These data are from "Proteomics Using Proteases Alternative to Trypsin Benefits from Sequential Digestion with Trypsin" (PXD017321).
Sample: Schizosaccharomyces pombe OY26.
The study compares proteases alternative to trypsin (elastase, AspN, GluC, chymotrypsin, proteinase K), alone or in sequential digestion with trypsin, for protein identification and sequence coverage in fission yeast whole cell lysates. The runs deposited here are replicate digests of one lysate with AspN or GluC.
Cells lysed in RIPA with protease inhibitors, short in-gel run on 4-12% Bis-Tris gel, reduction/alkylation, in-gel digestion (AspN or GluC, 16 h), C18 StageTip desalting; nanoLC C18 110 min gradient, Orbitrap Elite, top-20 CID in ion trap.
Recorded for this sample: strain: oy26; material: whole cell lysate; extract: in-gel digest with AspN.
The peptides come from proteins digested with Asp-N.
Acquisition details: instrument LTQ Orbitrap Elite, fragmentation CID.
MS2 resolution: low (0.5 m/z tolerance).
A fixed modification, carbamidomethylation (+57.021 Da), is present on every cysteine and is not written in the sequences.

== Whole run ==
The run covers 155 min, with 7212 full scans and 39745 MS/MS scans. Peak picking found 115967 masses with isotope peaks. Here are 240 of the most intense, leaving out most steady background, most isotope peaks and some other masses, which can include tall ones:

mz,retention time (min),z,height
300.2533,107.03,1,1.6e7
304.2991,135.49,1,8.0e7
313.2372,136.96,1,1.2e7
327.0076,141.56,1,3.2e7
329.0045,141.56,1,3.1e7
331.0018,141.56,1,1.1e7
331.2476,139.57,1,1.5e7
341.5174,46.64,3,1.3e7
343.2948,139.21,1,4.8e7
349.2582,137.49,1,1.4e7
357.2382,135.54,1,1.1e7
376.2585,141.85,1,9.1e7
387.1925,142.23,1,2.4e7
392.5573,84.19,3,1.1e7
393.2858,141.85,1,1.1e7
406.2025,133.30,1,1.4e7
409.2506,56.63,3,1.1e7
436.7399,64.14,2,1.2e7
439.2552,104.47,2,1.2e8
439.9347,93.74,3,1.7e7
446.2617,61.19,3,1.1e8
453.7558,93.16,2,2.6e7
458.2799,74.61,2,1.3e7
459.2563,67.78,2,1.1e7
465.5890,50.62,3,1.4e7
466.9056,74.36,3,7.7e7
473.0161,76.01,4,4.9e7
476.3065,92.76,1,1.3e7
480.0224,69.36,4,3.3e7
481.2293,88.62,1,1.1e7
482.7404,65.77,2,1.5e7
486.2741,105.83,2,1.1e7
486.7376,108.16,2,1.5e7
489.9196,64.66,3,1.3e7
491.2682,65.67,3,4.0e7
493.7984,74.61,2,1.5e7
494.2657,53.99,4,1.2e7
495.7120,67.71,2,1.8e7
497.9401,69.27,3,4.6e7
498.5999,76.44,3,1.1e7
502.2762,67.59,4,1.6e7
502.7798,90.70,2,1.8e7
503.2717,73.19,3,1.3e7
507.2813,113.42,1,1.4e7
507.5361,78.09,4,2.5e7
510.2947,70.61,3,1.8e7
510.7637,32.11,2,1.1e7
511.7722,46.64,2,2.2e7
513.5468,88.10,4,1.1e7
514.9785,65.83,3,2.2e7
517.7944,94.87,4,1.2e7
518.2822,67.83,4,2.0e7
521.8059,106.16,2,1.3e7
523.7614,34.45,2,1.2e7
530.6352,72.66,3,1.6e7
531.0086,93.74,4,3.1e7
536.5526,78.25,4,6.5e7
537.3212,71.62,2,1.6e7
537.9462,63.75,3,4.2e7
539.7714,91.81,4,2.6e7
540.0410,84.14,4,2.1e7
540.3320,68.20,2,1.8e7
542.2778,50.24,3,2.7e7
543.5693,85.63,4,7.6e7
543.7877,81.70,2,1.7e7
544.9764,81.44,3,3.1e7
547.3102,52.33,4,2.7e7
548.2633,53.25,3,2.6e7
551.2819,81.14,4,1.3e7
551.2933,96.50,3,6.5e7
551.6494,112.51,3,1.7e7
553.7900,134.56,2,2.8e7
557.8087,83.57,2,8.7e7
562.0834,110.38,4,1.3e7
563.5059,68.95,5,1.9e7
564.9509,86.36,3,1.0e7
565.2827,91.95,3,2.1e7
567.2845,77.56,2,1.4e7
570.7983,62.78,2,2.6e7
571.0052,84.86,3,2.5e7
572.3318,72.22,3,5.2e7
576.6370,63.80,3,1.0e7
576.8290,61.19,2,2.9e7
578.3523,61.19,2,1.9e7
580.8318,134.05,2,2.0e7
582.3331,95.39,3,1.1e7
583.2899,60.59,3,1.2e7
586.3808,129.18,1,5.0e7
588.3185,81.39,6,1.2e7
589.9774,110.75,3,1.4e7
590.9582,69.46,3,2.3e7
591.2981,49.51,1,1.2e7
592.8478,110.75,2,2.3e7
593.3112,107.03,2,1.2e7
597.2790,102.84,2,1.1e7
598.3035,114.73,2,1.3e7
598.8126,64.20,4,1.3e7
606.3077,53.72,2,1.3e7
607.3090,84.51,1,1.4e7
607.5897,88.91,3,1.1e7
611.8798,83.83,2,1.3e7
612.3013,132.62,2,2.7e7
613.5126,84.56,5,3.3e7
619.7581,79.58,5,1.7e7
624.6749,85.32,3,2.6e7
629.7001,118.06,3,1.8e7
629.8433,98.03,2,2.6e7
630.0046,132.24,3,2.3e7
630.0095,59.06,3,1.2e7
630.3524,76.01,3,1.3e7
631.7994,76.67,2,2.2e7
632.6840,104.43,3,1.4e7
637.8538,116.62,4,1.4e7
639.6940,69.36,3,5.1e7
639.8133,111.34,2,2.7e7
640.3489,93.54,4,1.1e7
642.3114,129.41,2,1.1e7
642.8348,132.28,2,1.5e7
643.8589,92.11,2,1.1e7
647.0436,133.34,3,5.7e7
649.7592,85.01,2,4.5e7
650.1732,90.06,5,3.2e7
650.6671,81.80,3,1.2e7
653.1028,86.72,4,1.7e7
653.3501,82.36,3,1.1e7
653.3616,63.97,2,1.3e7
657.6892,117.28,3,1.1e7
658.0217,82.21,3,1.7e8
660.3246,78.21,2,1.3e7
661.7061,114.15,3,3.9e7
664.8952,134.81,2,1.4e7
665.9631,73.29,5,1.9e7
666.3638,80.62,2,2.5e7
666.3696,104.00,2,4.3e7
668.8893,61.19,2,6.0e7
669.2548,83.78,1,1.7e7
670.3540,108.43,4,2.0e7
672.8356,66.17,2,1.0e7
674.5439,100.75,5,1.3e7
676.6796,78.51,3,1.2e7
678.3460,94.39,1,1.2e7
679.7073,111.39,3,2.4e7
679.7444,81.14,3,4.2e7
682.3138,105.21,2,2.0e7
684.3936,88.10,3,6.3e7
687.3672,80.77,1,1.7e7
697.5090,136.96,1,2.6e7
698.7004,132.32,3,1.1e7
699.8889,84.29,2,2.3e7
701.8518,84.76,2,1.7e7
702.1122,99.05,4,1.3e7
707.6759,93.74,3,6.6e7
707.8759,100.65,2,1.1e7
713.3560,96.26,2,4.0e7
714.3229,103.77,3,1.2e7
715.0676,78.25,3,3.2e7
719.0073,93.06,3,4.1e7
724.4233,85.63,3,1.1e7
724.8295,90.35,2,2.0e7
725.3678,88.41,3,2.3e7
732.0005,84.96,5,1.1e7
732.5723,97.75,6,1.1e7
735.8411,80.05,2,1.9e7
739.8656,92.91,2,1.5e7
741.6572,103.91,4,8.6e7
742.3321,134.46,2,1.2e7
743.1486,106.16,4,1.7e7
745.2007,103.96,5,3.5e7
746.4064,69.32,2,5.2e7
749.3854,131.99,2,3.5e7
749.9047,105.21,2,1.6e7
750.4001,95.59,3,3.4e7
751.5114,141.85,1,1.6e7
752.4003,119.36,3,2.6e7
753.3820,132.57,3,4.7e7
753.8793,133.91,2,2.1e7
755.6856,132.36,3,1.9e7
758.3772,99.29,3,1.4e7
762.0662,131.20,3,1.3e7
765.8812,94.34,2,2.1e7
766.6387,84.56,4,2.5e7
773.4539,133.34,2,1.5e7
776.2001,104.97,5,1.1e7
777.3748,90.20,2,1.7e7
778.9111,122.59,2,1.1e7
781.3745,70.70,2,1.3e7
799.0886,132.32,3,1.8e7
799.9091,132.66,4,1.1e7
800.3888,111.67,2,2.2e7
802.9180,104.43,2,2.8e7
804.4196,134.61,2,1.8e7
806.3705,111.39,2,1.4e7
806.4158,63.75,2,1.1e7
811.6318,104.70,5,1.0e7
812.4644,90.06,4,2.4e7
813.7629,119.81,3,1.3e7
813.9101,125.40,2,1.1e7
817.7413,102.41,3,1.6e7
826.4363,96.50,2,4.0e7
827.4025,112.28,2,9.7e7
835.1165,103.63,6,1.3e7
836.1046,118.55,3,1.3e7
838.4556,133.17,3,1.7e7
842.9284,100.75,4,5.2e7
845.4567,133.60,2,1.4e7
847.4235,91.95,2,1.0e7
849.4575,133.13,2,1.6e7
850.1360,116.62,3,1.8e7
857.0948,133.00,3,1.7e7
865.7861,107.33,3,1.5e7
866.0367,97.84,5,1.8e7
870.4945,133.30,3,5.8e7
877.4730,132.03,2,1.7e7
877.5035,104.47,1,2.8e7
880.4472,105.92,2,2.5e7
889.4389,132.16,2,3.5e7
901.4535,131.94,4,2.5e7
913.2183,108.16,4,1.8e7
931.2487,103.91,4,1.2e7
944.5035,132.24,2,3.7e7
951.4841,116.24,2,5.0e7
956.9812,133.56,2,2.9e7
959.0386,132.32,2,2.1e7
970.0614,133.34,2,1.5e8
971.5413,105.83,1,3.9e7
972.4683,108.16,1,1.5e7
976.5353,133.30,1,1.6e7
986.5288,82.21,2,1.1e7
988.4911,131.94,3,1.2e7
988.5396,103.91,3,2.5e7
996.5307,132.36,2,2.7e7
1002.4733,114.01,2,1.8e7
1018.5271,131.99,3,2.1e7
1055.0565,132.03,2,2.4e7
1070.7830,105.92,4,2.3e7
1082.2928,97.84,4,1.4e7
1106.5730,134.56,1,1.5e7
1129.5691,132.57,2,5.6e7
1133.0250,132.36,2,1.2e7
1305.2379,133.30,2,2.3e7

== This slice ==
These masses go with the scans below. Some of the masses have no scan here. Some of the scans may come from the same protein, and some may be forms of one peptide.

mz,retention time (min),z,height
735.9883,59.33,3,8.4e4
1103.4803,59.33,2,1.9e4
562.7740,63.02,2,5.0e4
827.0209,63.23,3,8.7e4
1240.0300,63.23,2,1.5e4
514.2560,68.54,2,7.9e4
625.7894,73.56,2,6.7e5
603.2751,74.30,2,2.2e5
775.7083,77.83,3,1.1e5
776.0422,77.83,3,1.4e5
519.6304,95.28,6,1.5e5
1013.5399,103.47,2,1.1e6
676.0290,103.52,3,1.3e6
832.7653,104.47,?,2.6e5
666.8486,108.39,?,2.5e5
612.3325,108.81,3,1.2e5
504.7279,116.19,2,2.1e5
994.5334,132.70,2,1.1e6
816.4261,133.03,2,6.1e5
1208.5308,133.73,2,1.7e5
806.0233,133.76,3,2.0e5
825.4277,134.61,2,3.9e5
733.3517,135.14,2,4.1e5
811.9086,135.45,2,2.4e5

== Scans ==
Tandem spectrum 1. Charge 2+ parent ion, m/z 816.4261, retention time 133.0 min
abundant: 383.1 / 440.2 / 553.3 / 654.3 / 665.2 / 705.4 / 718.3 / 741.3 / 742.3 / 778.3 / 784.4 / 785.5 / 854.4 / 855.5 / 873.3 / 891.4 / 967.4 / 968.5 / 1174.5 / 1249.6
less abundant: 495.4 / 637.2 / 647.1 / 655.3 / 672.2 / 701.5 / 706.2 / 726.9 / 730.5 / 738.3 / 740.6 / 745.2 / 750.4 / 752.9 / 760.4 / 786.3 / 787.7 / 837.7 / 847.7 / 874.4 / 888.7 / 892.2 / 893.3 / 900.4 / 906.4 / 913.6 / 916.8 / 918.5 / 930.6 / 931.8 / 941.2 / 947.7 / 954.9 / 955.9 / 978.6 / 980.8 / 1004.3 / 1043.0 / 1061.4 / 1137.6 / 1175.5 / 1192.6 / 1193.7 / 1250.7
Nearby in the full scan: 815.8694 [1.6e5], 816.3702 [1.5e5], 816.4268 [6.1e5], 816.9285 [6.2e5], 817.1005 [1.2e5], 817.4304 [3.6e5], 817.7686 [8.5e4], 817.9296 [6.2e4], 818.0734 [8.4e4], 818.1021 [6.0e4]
Peptide: DFMTGILISTLGNIH
Probability: 0.99
From: Intermembrane lipid transfer protein vps1302 (vps1302, O42926)
Explained peaks:
y3: 383.1
y4: 440.2
y5: 553.3
a6: 637.2
b6-18: 647.1
y6: 654.3
y6+i: 655.3
b6: 665.2
y7: 741.3
y7+i: 742.3
b7-18: 760.4
b7: 778.3
y8: 854.4
y8+i: 855.5
b8: 891.4
b8+i: 892.2
y9: 967.4
y9+i: 968.5
b10-18: 1061.4
y11: 1137.6
b11-18: 1174.5
b11-18+i: 1175.5
b11: 1192.6
b11+i: 1193.7
b12: 1249.6
b12+i: 1250.7

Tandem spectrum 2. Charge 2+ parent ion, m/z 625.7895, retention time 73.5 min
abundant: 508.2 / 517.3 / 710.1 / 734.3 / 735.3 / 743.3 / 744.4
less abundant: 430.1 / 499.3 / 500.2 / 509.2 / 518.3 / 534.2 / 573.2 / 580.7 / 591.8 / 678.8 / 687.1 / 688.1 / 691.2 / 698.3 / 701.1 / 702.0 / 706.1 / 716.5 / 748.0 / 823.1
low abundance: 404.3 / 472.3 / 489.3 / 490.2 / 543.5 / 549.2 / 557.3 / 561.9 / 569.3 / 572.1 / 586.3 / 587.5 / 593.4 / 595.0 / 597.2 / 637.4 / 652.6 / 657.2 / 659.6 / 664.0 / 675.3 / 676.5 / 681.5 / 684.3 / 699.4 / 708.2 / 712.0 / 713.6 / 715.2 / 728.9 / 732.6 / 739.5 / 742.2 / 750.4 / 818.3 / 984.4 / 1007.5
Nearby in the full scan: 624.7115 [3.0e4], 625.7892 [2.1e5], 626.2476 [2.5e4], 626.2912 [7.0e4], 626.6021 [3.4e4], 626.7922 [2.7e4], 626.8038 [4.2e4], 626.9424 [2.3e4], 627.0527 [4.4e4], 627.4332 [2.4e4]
Peptide: DKCIPEPGSTF
Probability: 0.99
From: Mitochondrial import inner membrane translocase subunit tim13 (tim13, Q10481)
Explained peaks:
b3: 404.3
a4: 489.3
b4-18: 499.3
b4-17: 500.2
y5: 508.2
y5+i: 509.2
b4: 517.3
b4+i: 518.3
y6: 637.4
y7: 734.3
y7+i: 735.3
b6: 743.3
b6+i: 744.4
b9: 984.4
y9: 1007.5

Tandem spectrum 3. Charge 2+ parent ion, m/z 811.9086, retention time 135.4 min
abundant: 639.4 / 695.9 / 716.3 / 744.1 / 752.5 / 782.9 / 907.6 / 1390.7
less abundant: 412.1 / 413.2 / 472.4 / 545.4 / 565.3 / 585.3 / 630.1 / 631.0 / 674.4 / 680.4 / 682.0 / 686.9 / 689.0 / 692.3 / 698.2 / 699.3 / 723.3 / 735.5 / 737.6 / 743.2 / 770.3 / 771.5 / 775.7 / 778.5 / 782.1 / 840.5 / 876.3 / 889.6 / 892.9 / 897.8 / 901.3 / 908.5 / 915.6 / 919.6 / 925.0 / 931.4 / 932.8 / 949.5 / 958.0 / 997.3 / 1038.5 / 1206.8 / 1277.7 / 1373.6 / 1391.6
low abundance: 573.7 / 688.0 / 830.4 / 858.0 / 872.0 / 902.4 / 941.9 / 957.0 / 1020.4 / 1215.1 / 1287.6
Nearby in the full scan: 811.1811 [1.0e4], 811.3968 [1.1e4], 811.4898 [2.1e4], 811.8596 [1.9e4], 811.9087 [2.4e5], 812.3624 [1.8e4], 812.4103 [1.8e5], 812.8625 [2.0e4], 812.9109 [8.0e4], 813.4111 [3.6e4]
Peptide: DINELMNTFQALIT
Probability: 0.99
From: Intermembrane lipid transfer protein vps1302 (vps1302, O42926)
Explained peaks:
y5: 545.4
b5: 585.3
y6-18: 674.4
y6: 692.3
b6: 716.3
b7: 830.4
y8: 907.6
y8+i: 908.5
b8: 931.4
y9: 1038.5
b11: 1277.7
b12-17: 1373.6
b12: 1390.7
b12+i: 1391.6

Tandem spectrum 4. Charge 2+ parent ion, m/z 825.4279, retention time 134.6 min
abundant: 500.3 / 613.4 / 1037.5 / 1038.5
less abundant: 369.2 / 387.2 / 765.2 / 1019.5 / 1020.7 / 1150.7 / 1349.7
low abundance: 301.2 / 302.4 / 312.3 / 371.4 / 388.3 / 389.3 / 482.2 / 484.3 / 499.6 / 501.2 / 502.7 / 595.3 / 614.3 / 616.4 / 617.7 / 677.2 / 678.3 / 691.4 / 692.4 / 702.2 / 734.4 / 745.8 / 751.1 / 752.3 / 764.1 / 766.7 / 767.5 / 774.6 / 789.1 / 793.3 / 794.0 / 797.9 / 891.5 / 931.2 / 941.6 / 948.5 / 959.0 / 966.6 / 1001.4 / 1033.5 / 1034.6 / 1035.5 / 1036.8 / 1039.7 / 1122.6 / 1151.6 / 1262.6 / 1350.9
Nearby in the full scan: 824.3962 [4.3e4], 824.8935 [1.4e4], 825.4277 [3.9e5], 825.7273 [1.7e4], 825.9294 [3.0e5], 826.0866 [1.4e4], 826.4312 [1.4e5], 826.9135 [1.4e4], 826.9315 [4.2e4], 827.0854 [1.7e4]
Peptide: [+42.0106]-SLSGLLPPNLGGNSPNA
Probability: 0.90
From: Mitochondrial import inner membrane translocase subunit tim22 (tim22, P87146)
Explained peaks:
y3: 301.2
b4-18: 369.2
b4: 387.2
y5-18: 484.3
b5: 500.3
b5+i: 501.2
b6-18: 595.3
b6: 613.4
b6+i: 614.3
b7-18: 692.4
y11-18: 1019.5
b10: 1034.6
b10+i: 1035.5
y11: 1037.5
y11+i: 1038.5
y12: 1150.7
y12+i: 1151.6
b14: 1349.7

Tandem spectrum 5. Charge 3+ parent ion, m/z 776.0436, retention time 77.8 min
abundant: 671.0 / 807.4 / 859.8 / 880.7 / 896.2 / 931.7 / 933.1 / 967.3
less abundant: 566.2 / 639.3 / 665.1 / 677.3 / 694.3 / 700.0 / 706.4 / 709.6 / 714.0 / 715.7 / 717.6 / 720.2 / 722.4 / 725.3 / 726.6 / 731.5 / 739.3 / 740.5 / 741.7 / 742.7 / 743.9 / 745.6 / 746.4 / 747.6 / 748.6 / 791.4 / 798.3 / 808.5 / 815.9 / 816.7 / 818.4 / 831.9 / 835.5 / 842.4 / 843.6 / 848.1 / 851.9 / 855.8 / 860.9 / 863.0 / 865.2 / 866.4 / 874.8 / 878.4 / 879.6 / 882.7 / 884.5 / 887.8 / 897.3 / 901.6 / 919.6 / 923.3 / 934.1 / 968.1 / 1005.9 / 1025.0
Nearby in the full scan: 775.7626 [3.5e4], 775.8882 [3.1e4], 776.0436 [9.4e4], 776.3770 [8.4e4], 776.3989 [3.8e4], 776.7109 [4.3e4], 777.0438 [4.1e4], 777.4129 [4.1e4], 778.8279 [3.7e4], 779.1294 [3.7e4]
Peptide: DGGYAAPAISRAESTAIQPSEPH isolated at M+1
Probability: 0.90
From: Uncharacterized transporter C3B8.04c (SPBC3B8.04c, O59712)
Explained peaks:
y5: 566.2
y6-17: 677.3
y6: 694.3
y7: 807.4
y7+i: 808.5
b17^2: 816.7
y8: 878.4
b18^2: 880.7
y17^2: 896.2
y18^2: 931.7
y19^2: 967.3

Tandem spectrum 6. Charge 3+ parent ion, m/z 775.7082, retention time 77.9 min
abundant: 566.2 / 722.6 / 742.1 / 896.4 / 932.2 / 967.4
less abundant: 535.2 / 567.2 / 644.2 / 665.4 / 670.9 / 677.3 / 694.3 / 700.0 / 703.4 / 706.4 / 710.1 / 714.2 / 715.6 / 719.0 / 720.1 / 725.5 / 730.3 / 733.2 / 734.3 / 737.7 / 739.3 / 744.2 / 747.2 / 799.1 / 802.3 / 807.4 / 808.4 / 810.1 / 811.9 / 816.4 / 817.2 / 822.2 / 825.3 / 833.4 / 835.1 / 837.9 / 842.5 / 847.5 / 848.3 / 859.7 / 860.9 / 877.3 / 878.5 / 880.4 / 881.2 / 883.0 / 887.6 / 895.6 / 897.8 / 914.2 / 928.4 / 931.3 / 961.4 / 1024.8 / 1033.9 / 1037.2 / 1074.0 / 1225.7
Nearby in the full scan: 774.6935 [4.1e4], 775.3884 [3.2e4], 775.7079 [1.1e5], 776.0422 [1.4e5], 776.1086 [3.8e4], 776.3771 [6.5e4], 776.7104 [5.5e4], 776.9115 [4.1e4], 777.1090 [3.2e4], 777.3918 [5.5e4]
Peptide: DGGYAAPAISRAESTAIQPSEPH
Probability: 0.99
From: Uncharacterized transporter C3B8.04c (SPBC3B8.04c, O59712)
Explained peaks:
b6: 535.2
y5: 566.2
y5+i: 567.2
y6-17: 677.3
y6: 694.3
y7: 807.4
y7+i: 808.4
y15^2: 811.9
b9 or b17^2: 816.4
y16^2: 847.5
y8: 878.5
b18^2: 880.4
y17^2: 896.4
y19^2: 967.4
b21^2: 1037.2

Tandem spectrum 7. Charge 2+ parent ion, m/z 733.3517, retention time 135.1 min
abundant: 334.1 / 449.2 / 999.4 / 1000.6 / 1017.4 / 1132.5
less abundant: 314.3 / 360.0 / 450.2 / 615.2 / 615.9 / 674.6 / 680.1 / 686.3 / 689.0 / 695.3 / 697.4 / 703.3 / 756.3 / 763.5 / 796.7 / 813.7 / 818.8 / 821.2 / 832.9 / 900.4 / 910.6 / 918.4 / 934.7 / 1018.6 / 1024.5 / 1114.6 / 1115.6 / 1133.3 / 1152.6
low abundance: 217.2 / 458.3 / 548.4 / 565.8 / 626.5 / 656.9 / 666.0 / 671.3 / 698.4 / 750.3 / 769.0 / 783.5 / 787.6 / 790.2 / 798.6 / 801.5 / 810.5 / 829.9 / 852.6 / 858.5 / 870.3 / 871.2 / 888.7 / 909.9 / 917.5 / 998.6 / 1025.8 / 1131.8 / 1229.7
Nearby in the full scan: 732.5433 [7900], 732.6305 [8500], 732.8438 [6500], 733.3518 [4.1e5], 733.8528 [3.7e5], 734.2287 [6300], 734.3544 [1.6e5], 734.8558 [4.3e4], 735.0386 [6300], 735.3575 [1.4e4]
Peptide: [+42.0106]-SAIQNFNTVDPFA
Probability: 0.99
From: Protein translation factor sui1 (sui1, P79060)
Explained peaks:
b3: 314.3
y3: 334.1
y4: 449.2
y4+i: 450.2
y5: 548.4
b6-17: 686.3
b6: 703.3
y7: 763.5
b8-18: 900.4
b8: 918.4
b9-18: 999.4
b9-18+i: 1000.6
b9: 1017.4
y9: 1024.5
b10-18: 1114.6
b10: 1132.5
b10+i: 1133.3
y10: 1152.6

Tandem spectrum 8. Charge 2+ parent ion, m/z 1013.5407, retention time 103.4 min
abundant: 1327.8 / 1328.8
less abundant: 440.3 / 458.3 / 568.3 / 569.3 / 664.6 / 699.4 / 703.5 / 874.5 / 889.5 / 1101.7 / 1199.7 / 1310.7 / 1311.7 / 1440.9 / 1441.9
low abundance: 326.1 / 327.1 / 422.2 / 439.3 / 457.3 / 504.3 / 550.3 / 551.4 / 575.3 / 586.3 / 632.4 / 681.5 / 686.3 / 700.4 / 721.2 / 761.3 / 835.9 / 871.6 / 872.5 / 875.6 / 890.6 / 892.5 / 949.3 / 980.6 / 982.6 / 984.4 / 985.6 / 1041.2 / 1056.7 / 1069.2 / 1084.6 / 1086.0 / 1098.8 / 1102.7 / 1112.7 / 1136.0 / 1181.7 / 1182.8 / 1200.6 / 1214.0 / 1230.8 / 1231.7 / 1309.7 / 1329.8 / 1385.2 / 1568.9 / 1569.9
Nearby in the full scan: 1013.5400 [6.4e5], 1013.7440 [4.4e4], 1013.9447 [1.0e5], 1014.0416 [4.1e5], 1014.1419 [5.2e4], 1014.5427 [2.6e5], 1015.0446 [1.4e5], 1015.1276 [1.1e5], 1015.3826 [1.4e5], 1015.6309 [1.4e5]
Peptide: [+42.0106]-SLNTQIPEVLWAQRSNK
Probability: 0.99
From: Protein wos2 (wos2, Q11118)
Explained peaks:
b4-18: 440.3
b4: 458.3
y4: 504.3
b5-18: 568.3
b5: 586.3
y5: 632.4
y11^2: 664.6
b6-18: 681.5
b6: 699.4
b6+i: 700.4
y6: 703.5
y7-18: 871.6
y7-17: 872.5
y7: 889.5
y7+i: 890.6
y8-17: 985.6
y9-17: 1084.6
y9: 1101.7
y9+i: 1102.7
y10: 1230.8
y11-18: 1309.7
y11-17: 1310.7
y11-17+i: 1311.7
y11: 1327.8
y11+i: 1328.8
y12: 1440.9
y12+i: 1441.9
y13: 1568.9
y13+i: 1569.9

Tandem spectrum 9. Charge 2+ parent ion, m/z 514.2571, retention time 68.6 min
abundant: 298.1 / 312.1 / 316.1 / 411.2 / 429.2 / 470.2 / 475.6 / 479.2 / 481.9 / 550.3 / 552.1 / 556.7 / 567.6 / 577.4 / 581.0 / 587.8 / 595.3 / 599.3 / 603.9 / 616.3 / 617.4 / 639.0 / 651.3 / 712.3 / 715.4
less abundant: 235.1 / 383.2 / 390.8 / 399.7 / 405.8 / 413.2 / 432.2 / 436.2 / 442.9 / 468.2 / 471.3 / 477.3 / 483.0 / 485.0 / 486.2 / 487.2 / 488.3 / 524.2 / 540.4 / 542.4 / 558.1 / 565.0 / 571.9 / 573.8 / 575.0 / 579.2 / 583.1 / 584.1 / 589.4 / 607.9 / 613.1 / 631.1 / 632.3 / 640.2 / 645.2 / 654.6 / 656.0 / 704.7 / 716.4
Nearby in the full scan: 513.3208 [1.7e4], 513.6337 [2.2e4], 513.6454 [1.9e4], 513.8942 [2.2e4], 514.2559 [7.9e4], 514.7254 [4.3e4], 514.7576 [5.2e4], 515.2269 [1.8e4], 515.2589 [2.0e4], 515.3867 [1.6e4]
Peptide: DSIIESAHVG
Probability: 0.95
From: Intermembrane lipid transfer protein vps1302 (vps1302, O42926)
Explained peaks:
b3-18: 298.1
y3: 312.1
b3: 316.1
y4: 383.2
b4-18: 411.2
b4: 429.2
y5: 470.2
y5+i: 471.3
y6: 599.3
y7: 712.3

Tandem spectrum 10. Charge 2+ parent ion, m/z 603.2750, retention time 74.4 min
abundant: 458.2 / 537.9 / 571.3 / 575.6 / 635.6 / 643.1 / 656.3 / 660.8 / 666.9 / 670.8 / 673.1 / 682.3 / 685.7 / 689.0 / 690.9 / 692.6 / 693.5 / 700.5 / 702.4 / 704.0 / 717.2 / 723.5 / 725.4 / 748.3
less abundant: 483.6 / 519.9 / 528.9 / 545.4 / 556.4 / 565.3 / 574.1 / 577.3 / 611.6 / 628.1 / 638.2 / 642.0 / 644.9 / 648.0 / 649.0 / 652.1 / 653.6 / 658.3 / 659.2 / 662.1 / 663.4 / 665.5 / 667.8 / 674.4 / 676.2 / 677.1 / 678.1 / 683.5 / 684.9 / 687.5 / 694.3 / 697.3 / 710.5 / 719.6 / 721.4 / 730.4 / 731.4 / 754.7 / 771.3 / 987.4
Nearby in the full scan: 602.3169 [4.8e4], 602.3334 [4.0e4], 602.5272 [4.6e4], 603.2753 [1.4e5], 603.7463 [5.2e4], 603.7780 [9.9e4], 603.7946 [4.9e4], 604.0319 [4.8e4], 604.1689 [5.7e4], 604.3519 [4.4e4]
Peptide: DWRPESSESL
Probability: 0.65
Close rivals: anything else [0.35]
From: Intermembrane lipid transfer protein vps1302 (vps1302, O42926), if the peptide is right
Explained peaks:
b3: 458.2
b9^2: 537.9
y7: 748.3
b6: 771.3
b8: 987.4

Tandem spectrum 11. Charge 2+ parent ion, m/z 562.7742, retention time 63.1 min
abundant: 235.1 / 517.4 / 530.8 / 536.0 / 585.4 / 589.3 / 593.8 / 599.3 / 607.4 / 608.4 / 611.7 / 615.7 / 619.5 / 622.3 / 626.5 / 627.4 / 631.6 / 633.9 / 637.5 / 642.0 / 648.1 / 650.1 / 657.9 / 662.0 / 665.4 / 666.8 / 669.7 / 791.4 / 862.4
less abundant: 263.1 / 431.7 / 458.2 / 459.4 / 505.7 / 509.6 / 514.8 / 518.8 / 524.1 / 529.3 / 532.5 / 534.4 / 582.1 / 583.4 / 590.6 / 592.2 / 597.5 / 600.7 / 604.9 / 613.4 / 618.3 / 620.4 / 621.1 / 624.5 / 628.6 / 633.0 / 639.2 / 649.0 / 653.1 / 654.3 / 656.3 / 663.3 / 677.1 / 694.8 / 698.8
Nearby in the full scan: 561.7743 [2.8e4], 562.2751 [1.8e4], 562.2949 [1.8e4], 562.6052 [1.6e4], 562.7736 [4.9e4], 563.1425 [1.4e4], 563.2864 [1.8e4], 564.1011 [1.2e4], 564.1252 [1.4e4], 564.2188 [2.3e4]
Peptide: DFACNGTIVK
Probability: 0.99
From: Protein translation factor sui1 (sui1, P79060)
Explained peaks:
a2: 235.1
b2: 263.1
y5: 517.4
b5: 608.4
y6-18: 613.4
y7: 791.4
y8: 862.4

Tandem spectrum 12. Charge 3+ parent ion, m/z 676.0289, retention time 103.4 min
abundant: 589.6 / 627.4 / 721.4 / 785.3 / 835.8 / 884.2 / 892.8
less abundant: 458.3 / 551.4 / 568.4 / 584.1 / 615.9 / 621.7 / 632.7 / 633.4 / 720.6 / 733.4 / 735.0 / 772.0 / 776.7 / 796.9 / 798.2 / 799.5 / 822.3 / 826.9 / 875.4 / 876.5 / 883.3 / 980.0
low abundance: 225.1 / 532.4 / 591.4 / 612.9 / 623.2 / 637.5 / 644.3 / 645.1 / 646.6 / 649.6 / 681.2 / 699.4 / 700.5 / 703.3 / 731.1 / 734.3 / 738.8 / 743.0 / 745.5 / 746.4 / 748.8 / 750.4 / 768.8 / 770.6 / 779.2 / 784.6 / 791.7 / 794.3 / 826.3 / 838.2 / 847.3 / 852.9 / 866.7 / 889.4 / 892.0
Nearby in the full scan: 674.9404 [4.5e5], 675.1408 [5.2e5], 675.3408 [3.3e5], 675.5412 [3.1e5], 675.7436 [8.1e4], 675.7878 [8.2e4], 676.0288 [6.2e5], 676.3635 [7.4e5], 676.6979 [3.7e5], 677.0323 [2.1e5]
Same neutral mass as scan 8, in a different charge state and at about the same time. Shared peaks include that scan's b4, b6, y6 and y7.
Peptide: [+42.0106]-SLNTQIPEVLWAQRSNK
Probability: 0.99
From: Protein wos2 (wos2, Q11118)
Explained peaks:
b4: 458.3
y9^2: 551.4
y10^2: 615.9
y16^3: 633.4
b6: 699.4
y6: 703.3
y12^2: 721.4
y13^2: 785.3
y14-17^2 or y14-18^2: 826.9
y14^2: 835.8
b15^2 or y15-18^2: 883.3
y7: 889.4
y15^2: 892.8

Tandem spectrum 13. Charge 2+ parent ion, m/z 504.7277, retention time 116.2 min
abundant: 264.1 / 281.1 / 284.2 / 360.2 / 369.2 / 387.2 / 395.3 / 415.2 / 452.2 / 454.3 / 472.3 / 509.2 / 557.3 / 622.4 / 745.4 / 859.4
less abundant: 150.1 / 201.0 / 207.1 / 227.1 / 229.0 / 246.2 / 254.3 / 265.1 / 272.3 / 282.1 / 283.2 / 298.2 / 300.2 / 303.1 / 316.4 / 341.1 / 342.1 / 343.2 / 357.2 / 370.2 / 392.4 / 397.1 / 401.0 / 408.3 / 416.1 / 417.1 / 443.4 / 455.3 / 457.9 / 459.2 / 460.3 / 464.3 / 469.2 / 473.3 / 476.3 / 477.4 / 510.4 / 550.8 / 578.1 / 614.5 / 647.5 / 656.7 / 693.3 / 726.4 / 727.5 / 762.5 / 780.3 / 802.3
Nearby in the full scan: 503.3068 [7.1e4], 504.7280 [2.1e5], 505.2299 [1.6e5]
Peptide: DLSALGGMGGM
Probability: 0.99
From: Protein wos2 (wos2, Q11118)
Explained peaks:
y1: 150.1
y2: 207.1
b2: 229.0
y3: 264.1
b3-18: 298.2
b4-18: 369.2
b4: 387.2
y4: 395.3
y5: 452.2
y6: 509.2
b6: 557.3
b7: 614.5
y7: 622.4
y8: 693.3
b8: 745.4
y9-18: 762.5
y9: 780.3
b9: 802.3
b10: 859.4

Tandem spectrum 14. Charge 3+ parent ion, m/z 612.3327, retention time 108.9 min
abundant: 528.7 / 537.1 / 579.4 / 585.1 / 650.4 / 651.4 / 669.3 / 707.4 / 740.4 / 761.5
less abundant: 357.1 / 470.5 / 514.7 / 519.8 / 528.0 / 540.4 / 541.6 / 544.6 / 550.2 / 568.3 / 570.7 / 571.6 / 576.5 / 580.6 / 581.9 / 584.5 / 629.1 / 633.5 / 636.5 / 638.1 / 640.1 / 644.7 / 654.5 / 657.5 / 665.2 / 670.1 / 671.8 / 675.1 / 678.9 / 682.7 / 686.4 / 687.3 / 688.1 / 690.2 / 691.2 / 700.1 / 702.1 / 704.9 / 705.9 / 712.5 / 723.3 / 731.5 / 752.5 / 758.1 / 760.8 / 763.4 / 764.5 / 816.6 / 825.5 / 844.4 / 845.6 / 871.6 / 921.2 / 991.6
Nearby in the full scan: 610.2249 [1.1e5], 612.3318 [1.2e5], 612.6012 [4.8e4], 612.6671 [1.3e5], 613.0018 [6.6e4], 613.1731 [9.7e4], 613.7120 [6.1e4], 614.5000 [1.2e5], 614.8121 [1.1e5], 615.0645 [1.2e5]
Peptide: DAQFRILNNLASTMLK
Probability: 0.99
From: Intermembrane lipid transfer protein vps1302 (vps1302, O42926)
Explained peaks:
b9^2: 537.1
y5: 579.4
y5+i: 580.6
b10-18^2: 584.5
b11^2: 629.1
y6: 650.4
y6+i: 651.4
b6: 731.5
y7: 763.4
y7+i: 764.5
b7: 844.4
y9: 991.6

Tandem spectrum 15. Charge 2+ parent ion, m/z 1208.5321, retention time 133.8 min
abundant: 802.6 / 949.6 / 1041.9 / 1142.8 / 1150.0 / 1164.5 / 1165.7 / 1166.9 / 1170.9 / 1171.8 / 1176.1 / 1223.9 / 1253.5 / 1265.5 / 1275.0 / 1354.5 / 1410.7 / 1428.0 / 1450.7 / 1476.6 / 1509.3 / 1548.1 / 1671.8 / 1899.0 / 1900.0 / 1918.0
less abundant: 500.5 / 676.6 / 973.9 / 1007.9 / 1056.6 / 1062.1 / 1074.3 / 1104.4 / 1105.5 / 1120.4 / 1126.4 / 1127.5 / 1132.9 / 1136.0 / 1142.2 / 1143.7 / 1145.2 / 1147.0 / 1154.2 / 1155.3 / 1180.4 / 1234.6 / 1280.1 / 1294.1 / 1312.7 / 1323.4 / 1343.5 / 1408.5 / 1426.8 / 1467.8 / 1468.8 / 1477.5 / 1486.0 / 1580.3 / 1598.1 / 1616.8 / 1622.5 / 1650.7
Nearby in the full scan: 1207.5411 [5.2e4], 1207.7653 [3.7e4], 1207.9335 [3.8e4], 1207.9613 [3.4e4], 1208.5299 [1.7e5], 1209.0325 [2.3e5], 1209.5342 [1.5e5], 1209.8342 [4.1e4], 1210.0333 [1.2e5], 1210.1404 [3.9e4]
Peptide: DLSALGGMGGMDFSQFGNLGGAGAGE
Probability: 0.90
From: Protein wos2 (wos2, Q11118)
Explained peaks:
b5: 500.5
y10 or b9: 802.6
y11: 949.6
y13: 1164.5
y13+i: 1165.7
b13-18: 1234.6
y15: 1426.8
b15-17: 1450.7
b15: 1467.8
b15+i: 1468.8
y18 or b17: 1671.8
b19: 1899.0
b19+i: 1900.0

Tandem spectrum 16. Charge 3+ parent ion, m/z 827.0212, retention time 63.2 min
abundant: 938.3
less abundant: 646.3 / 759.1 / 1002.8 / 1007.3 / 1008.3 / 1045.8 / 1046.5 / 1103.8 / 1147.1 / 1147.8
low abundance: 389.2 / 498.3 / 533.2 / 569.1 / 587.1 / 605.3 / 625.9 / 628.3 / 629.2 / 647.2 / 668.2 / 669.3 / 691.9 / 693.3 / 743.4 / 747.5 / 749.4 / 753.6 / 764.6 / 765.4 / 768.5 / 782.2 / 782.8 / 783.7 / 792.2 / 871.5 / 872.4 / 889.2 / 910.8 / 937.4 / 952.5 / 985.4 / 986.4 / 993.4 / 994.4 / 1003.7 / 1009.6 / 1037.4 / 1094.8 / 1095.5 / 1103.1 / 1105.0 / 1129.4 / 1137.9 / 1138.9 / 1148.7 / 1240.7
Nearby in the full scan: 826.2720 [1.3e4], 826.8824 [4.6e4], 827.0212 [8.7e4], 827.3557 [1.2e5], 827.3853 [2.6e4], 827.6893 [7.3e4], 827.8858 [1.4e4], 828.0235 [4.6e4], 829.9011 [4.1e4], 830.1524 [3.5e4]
Peptide: DASDSEPELEEEEEVGSNEKKE
Probability: 0.90
From: Protein wos2 (wos2, Q11118)
Explained peaks:
y4: 533.2
b6-18: 587.1
y16^3: 625.9
y16^2: 938.3
y17^2: 1002.8
y18^2: 1045.8
y19^2: 1103.8
y20^2: 1147.1

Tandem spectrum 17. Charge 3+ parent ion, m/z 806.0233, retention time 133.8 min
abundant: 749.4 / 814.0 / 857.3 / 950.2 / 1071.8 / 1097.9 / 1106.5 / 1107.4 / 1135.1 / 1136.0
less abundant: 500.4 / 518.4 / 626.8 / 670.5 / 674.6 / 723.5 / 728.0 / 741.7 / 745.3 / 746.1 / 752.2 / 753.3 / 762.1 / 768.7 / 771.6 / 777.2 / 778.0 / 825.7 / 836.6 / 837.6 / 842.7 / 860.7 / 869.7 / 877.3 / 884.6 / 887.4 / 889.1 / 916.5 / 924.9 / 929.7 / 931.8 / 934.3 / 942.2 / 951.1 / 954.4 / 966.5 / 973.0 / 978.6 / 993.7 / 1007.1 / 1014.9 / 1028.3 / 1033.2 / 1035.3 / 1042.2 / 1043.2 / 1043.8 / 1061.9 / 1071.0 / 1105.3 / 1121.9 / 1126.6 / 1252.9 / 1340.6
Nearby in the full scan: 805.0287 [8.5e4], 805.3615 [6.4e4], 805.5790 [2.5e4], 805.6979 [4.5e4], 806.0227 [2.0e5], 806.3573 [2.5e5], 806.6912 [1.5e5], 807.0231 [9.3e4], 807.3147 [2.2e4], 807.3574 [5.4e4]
Peptide: DLSALGGMGGMDFSQFGNLGGAGAGE
Probability: 0.60
Close rivals: anything else [0.40]
From: Protein wos2 (wos2, Q11118), if the peptide is right
Explained peaks:
b5: 500.4
b13^2: 626.8
b14^2: 670.5
y9 or b8: 745.3
b17^2: 836.6
b19^2: 950.2
b20^2: 978.6
b21^2: 1007.1
b23^2: 1071.0
b24^2: 1106.5
b25^2: 1135.1

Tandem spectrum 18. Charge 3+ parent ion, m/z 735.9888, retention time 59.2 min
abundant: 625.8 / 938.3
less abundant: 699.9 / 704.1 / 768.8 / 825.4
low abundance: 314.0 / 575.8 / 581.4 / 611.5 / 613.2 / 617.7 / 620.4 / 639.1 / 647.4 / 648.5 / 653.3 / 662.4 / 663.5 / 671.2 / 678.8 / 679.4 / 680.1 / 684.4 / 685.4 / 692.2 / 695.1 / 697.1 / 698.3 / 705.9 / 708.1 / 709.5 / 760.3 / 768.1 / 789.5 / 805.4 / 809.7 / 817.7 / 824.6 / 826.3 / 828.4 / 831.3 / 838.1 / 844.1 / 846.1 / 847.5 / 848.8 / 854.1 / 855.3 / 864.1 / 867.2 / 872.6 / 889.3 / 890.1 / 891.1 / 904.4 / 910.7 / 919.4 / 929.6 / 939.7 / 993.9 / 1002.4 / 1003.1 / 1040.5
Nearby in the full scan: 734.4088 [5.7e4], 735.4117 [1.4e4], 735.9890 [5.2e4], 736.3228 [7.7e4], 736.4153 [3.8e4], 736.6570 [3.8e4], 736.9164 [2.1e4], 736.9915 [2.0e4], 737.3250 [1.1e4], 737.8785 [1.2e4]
Peptide: DSEPELEEEEEVGSNEKKE
Probability: 0.99
From: Protein wos2 (wos2, Q11118)
Explained peaks:
b3-18: 314.0
y16^3: 625.8
b6: 671.2
y12^2: 704.1
y15^2: 889.3
y16^2: 938.3

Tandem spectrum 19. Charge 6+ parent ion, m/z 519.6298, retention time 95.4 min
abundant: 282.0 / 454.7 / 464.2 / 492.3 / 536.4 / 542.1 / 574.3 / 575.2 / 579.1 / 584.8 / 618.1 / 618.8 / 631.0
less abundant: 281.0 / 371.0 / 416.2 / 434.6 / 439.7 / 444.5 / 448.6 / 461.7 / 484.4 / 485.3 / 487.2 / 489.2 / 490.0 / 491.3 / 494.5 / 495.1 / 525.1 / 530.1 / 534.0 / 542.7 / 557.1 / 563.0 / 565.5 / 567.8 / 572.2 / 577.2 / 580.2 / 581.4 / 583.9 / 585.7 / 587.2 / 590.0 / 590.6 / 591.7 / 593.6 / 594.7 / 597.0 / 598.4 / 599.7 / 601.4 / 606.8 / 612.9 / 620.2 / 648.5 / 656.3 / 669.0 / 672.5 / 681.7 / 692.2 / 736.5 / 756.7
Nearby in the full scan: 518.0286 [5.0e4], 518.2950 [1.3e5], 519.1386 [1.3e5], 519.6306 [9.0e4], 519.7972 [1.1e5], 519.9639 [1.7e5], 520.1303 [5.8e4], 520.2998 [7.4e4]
Peptide: DQRIKVMEFLTQQLGLQKKNIKIHGF
Probability: 0.90
From: Protein translation factor sui1 (sui1, P79060)
Explained peaks:
b9^2: 574.3
y15^3: 584.8
y5: 601.4
y16^3: 618.8
b10^2: 631.0

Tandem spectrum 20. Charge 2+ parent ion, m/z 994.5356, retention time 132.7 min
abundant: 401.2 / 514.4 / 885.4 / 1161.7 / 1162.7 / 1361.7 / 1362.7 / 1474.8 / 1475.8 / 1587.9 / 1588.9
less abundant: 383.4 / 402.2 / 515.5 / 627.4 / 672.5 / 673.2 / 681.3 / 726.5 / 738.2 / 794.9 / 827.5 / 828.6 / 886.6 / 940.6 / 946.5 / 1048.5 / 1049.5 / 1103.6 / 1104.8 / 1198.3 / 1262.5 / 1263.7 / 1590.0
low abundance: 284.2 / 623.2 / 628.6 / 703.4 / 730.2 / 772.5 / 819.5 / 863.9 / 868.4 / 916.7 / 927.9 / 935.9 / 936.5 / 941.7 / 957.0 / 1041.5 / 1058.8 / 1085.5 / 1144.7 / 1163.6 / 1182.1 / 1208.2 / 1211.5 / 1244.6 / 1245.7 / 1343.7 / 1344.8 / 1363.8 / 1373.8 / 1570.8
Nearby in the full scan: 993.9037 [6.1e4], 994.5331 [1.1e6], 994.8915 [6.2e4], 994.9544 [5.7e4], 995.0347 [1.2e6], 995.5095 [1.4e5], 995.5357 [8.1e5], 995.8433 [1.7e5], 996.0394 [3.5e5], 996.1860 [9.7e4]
Peptide: DDAEKNVIYLTVLIPDAV
Probability: 0.99
From: Protein wos2 (wos2, Q11118)
Explained peaks:
b3-18: 284.2
y4: 401.2
y4+i: 402.2
y5: 514.4
y5+i: 515.5
y6: 627.4
b12-18^2: 672.5
b6: 673.2
y7: 726.5
b13^2: 738.2
y8: 827.5
b8-17: 868.4
b8: 885.4
y9: 940.6
y9+i: 941.7
b9: 1048.5
y10: 1103.6
y10+i: 1104.8
b10-17: 1144.7
b10: 1161.7
b10+i: 1162.7
b11-18: 1244.6
b11-17: 1245.7
b11: 1262.5
b12-18: 1343.7
b12: 1361.7
b12+i: 1362.7
b13: 1474.8
b13+i: 1475.8
b14-17: 1570.8
b14: 1587.9

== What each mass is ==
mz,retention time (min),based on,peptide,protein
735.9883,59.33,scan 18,DSEPELEEEEEVGSNEKKE,wos2
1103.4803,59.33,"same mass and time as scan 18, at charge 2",DSEPELEEEEEVGSNEKKE,wos2
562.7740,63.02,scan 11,DFACNGTIVK,sui1
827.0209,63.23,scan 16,DASDSEPELEEEEEVGSNEKKE,wos2
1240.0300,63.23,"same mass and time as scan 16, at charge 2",DASDSEPELEEEEEVGSNEKKE,wos2
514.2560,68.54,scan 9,DSIIESAHVG,vps1302
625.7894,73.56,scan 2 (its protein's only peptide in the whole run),DKCIPEPGSTF,tim13 (rests on one peptide)
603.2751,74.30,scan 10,DWRPESSESL (uncertain),"vps1302, if the peptide is right"
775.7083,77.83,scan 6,DGGYAAPAISRAESTAIQPSEPH,SPBC3B8.04c
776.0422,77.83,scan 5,DGGYAAPAISRAESTAIQPSEPH isolated at M+1,SPBC3B8.04c
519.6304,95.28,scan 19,DQRIKVMEFLTQQLGLQKKNIKIHGF,sui1
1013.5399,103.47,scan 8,[+42.0106]-SLNTQIPEVLWAQRSNK,wos2
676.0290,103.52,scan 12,[+42.0106]-SLNTQIPEVLWAQRSNK,wos2
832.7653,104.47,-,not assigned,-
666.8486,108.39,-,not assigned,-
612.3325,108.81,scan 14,DAQFRILNNLASTMLK,vps1302
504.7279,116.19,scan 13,DLSALGGMGGM,wos2
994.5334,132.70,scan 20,DDAEKNVIYLTVLIPDAV,wos2
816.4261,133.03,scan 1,DFMTGILISTLGNIH,vps1302
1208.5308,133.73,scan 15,DLSALGGMGGMDFSQFGNLGGAGAGE,wos2
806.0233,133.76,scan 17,DLSALGGMGGMDFSQFGNLGGAGAGE (uncertain),"wos2, if the peptide is right"
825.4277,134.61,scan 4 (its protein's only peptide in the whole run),[+42.0106]-SLSGLLPPNLGGNSPNA,tim22 (rests on one peptide)
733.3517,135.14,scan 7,[+42.0106]-SAIQNFNTVDPFA,sui1
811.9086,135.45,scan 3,DINELMNTFQALIT,vps1302

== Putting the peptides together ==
- Scans 1, 3, 9 and 14: 4 peptides of Intermembrane lipid transfer protein vps1302 (vps1302, O42926). These scans cover residues 226-239, 452-461, 758-773 and 2637-2651 of its 3131 residues. Scan 10 may belong here too.
- Scans 7, 11 and 19: 3 peptides of Protein translation factor sui1 (sui1, P79060). These scans cover residues 2-14, 62-71 and 84-109 of its 109 residues.
- Scans 8, 12, 13, 15, 16, 18 and 20: 6 peptides of Protein wos2 (wos2, Q11118). These scans cover residues 2-36 and 139-186 of its 186 residues. Scan 17 may belong here too.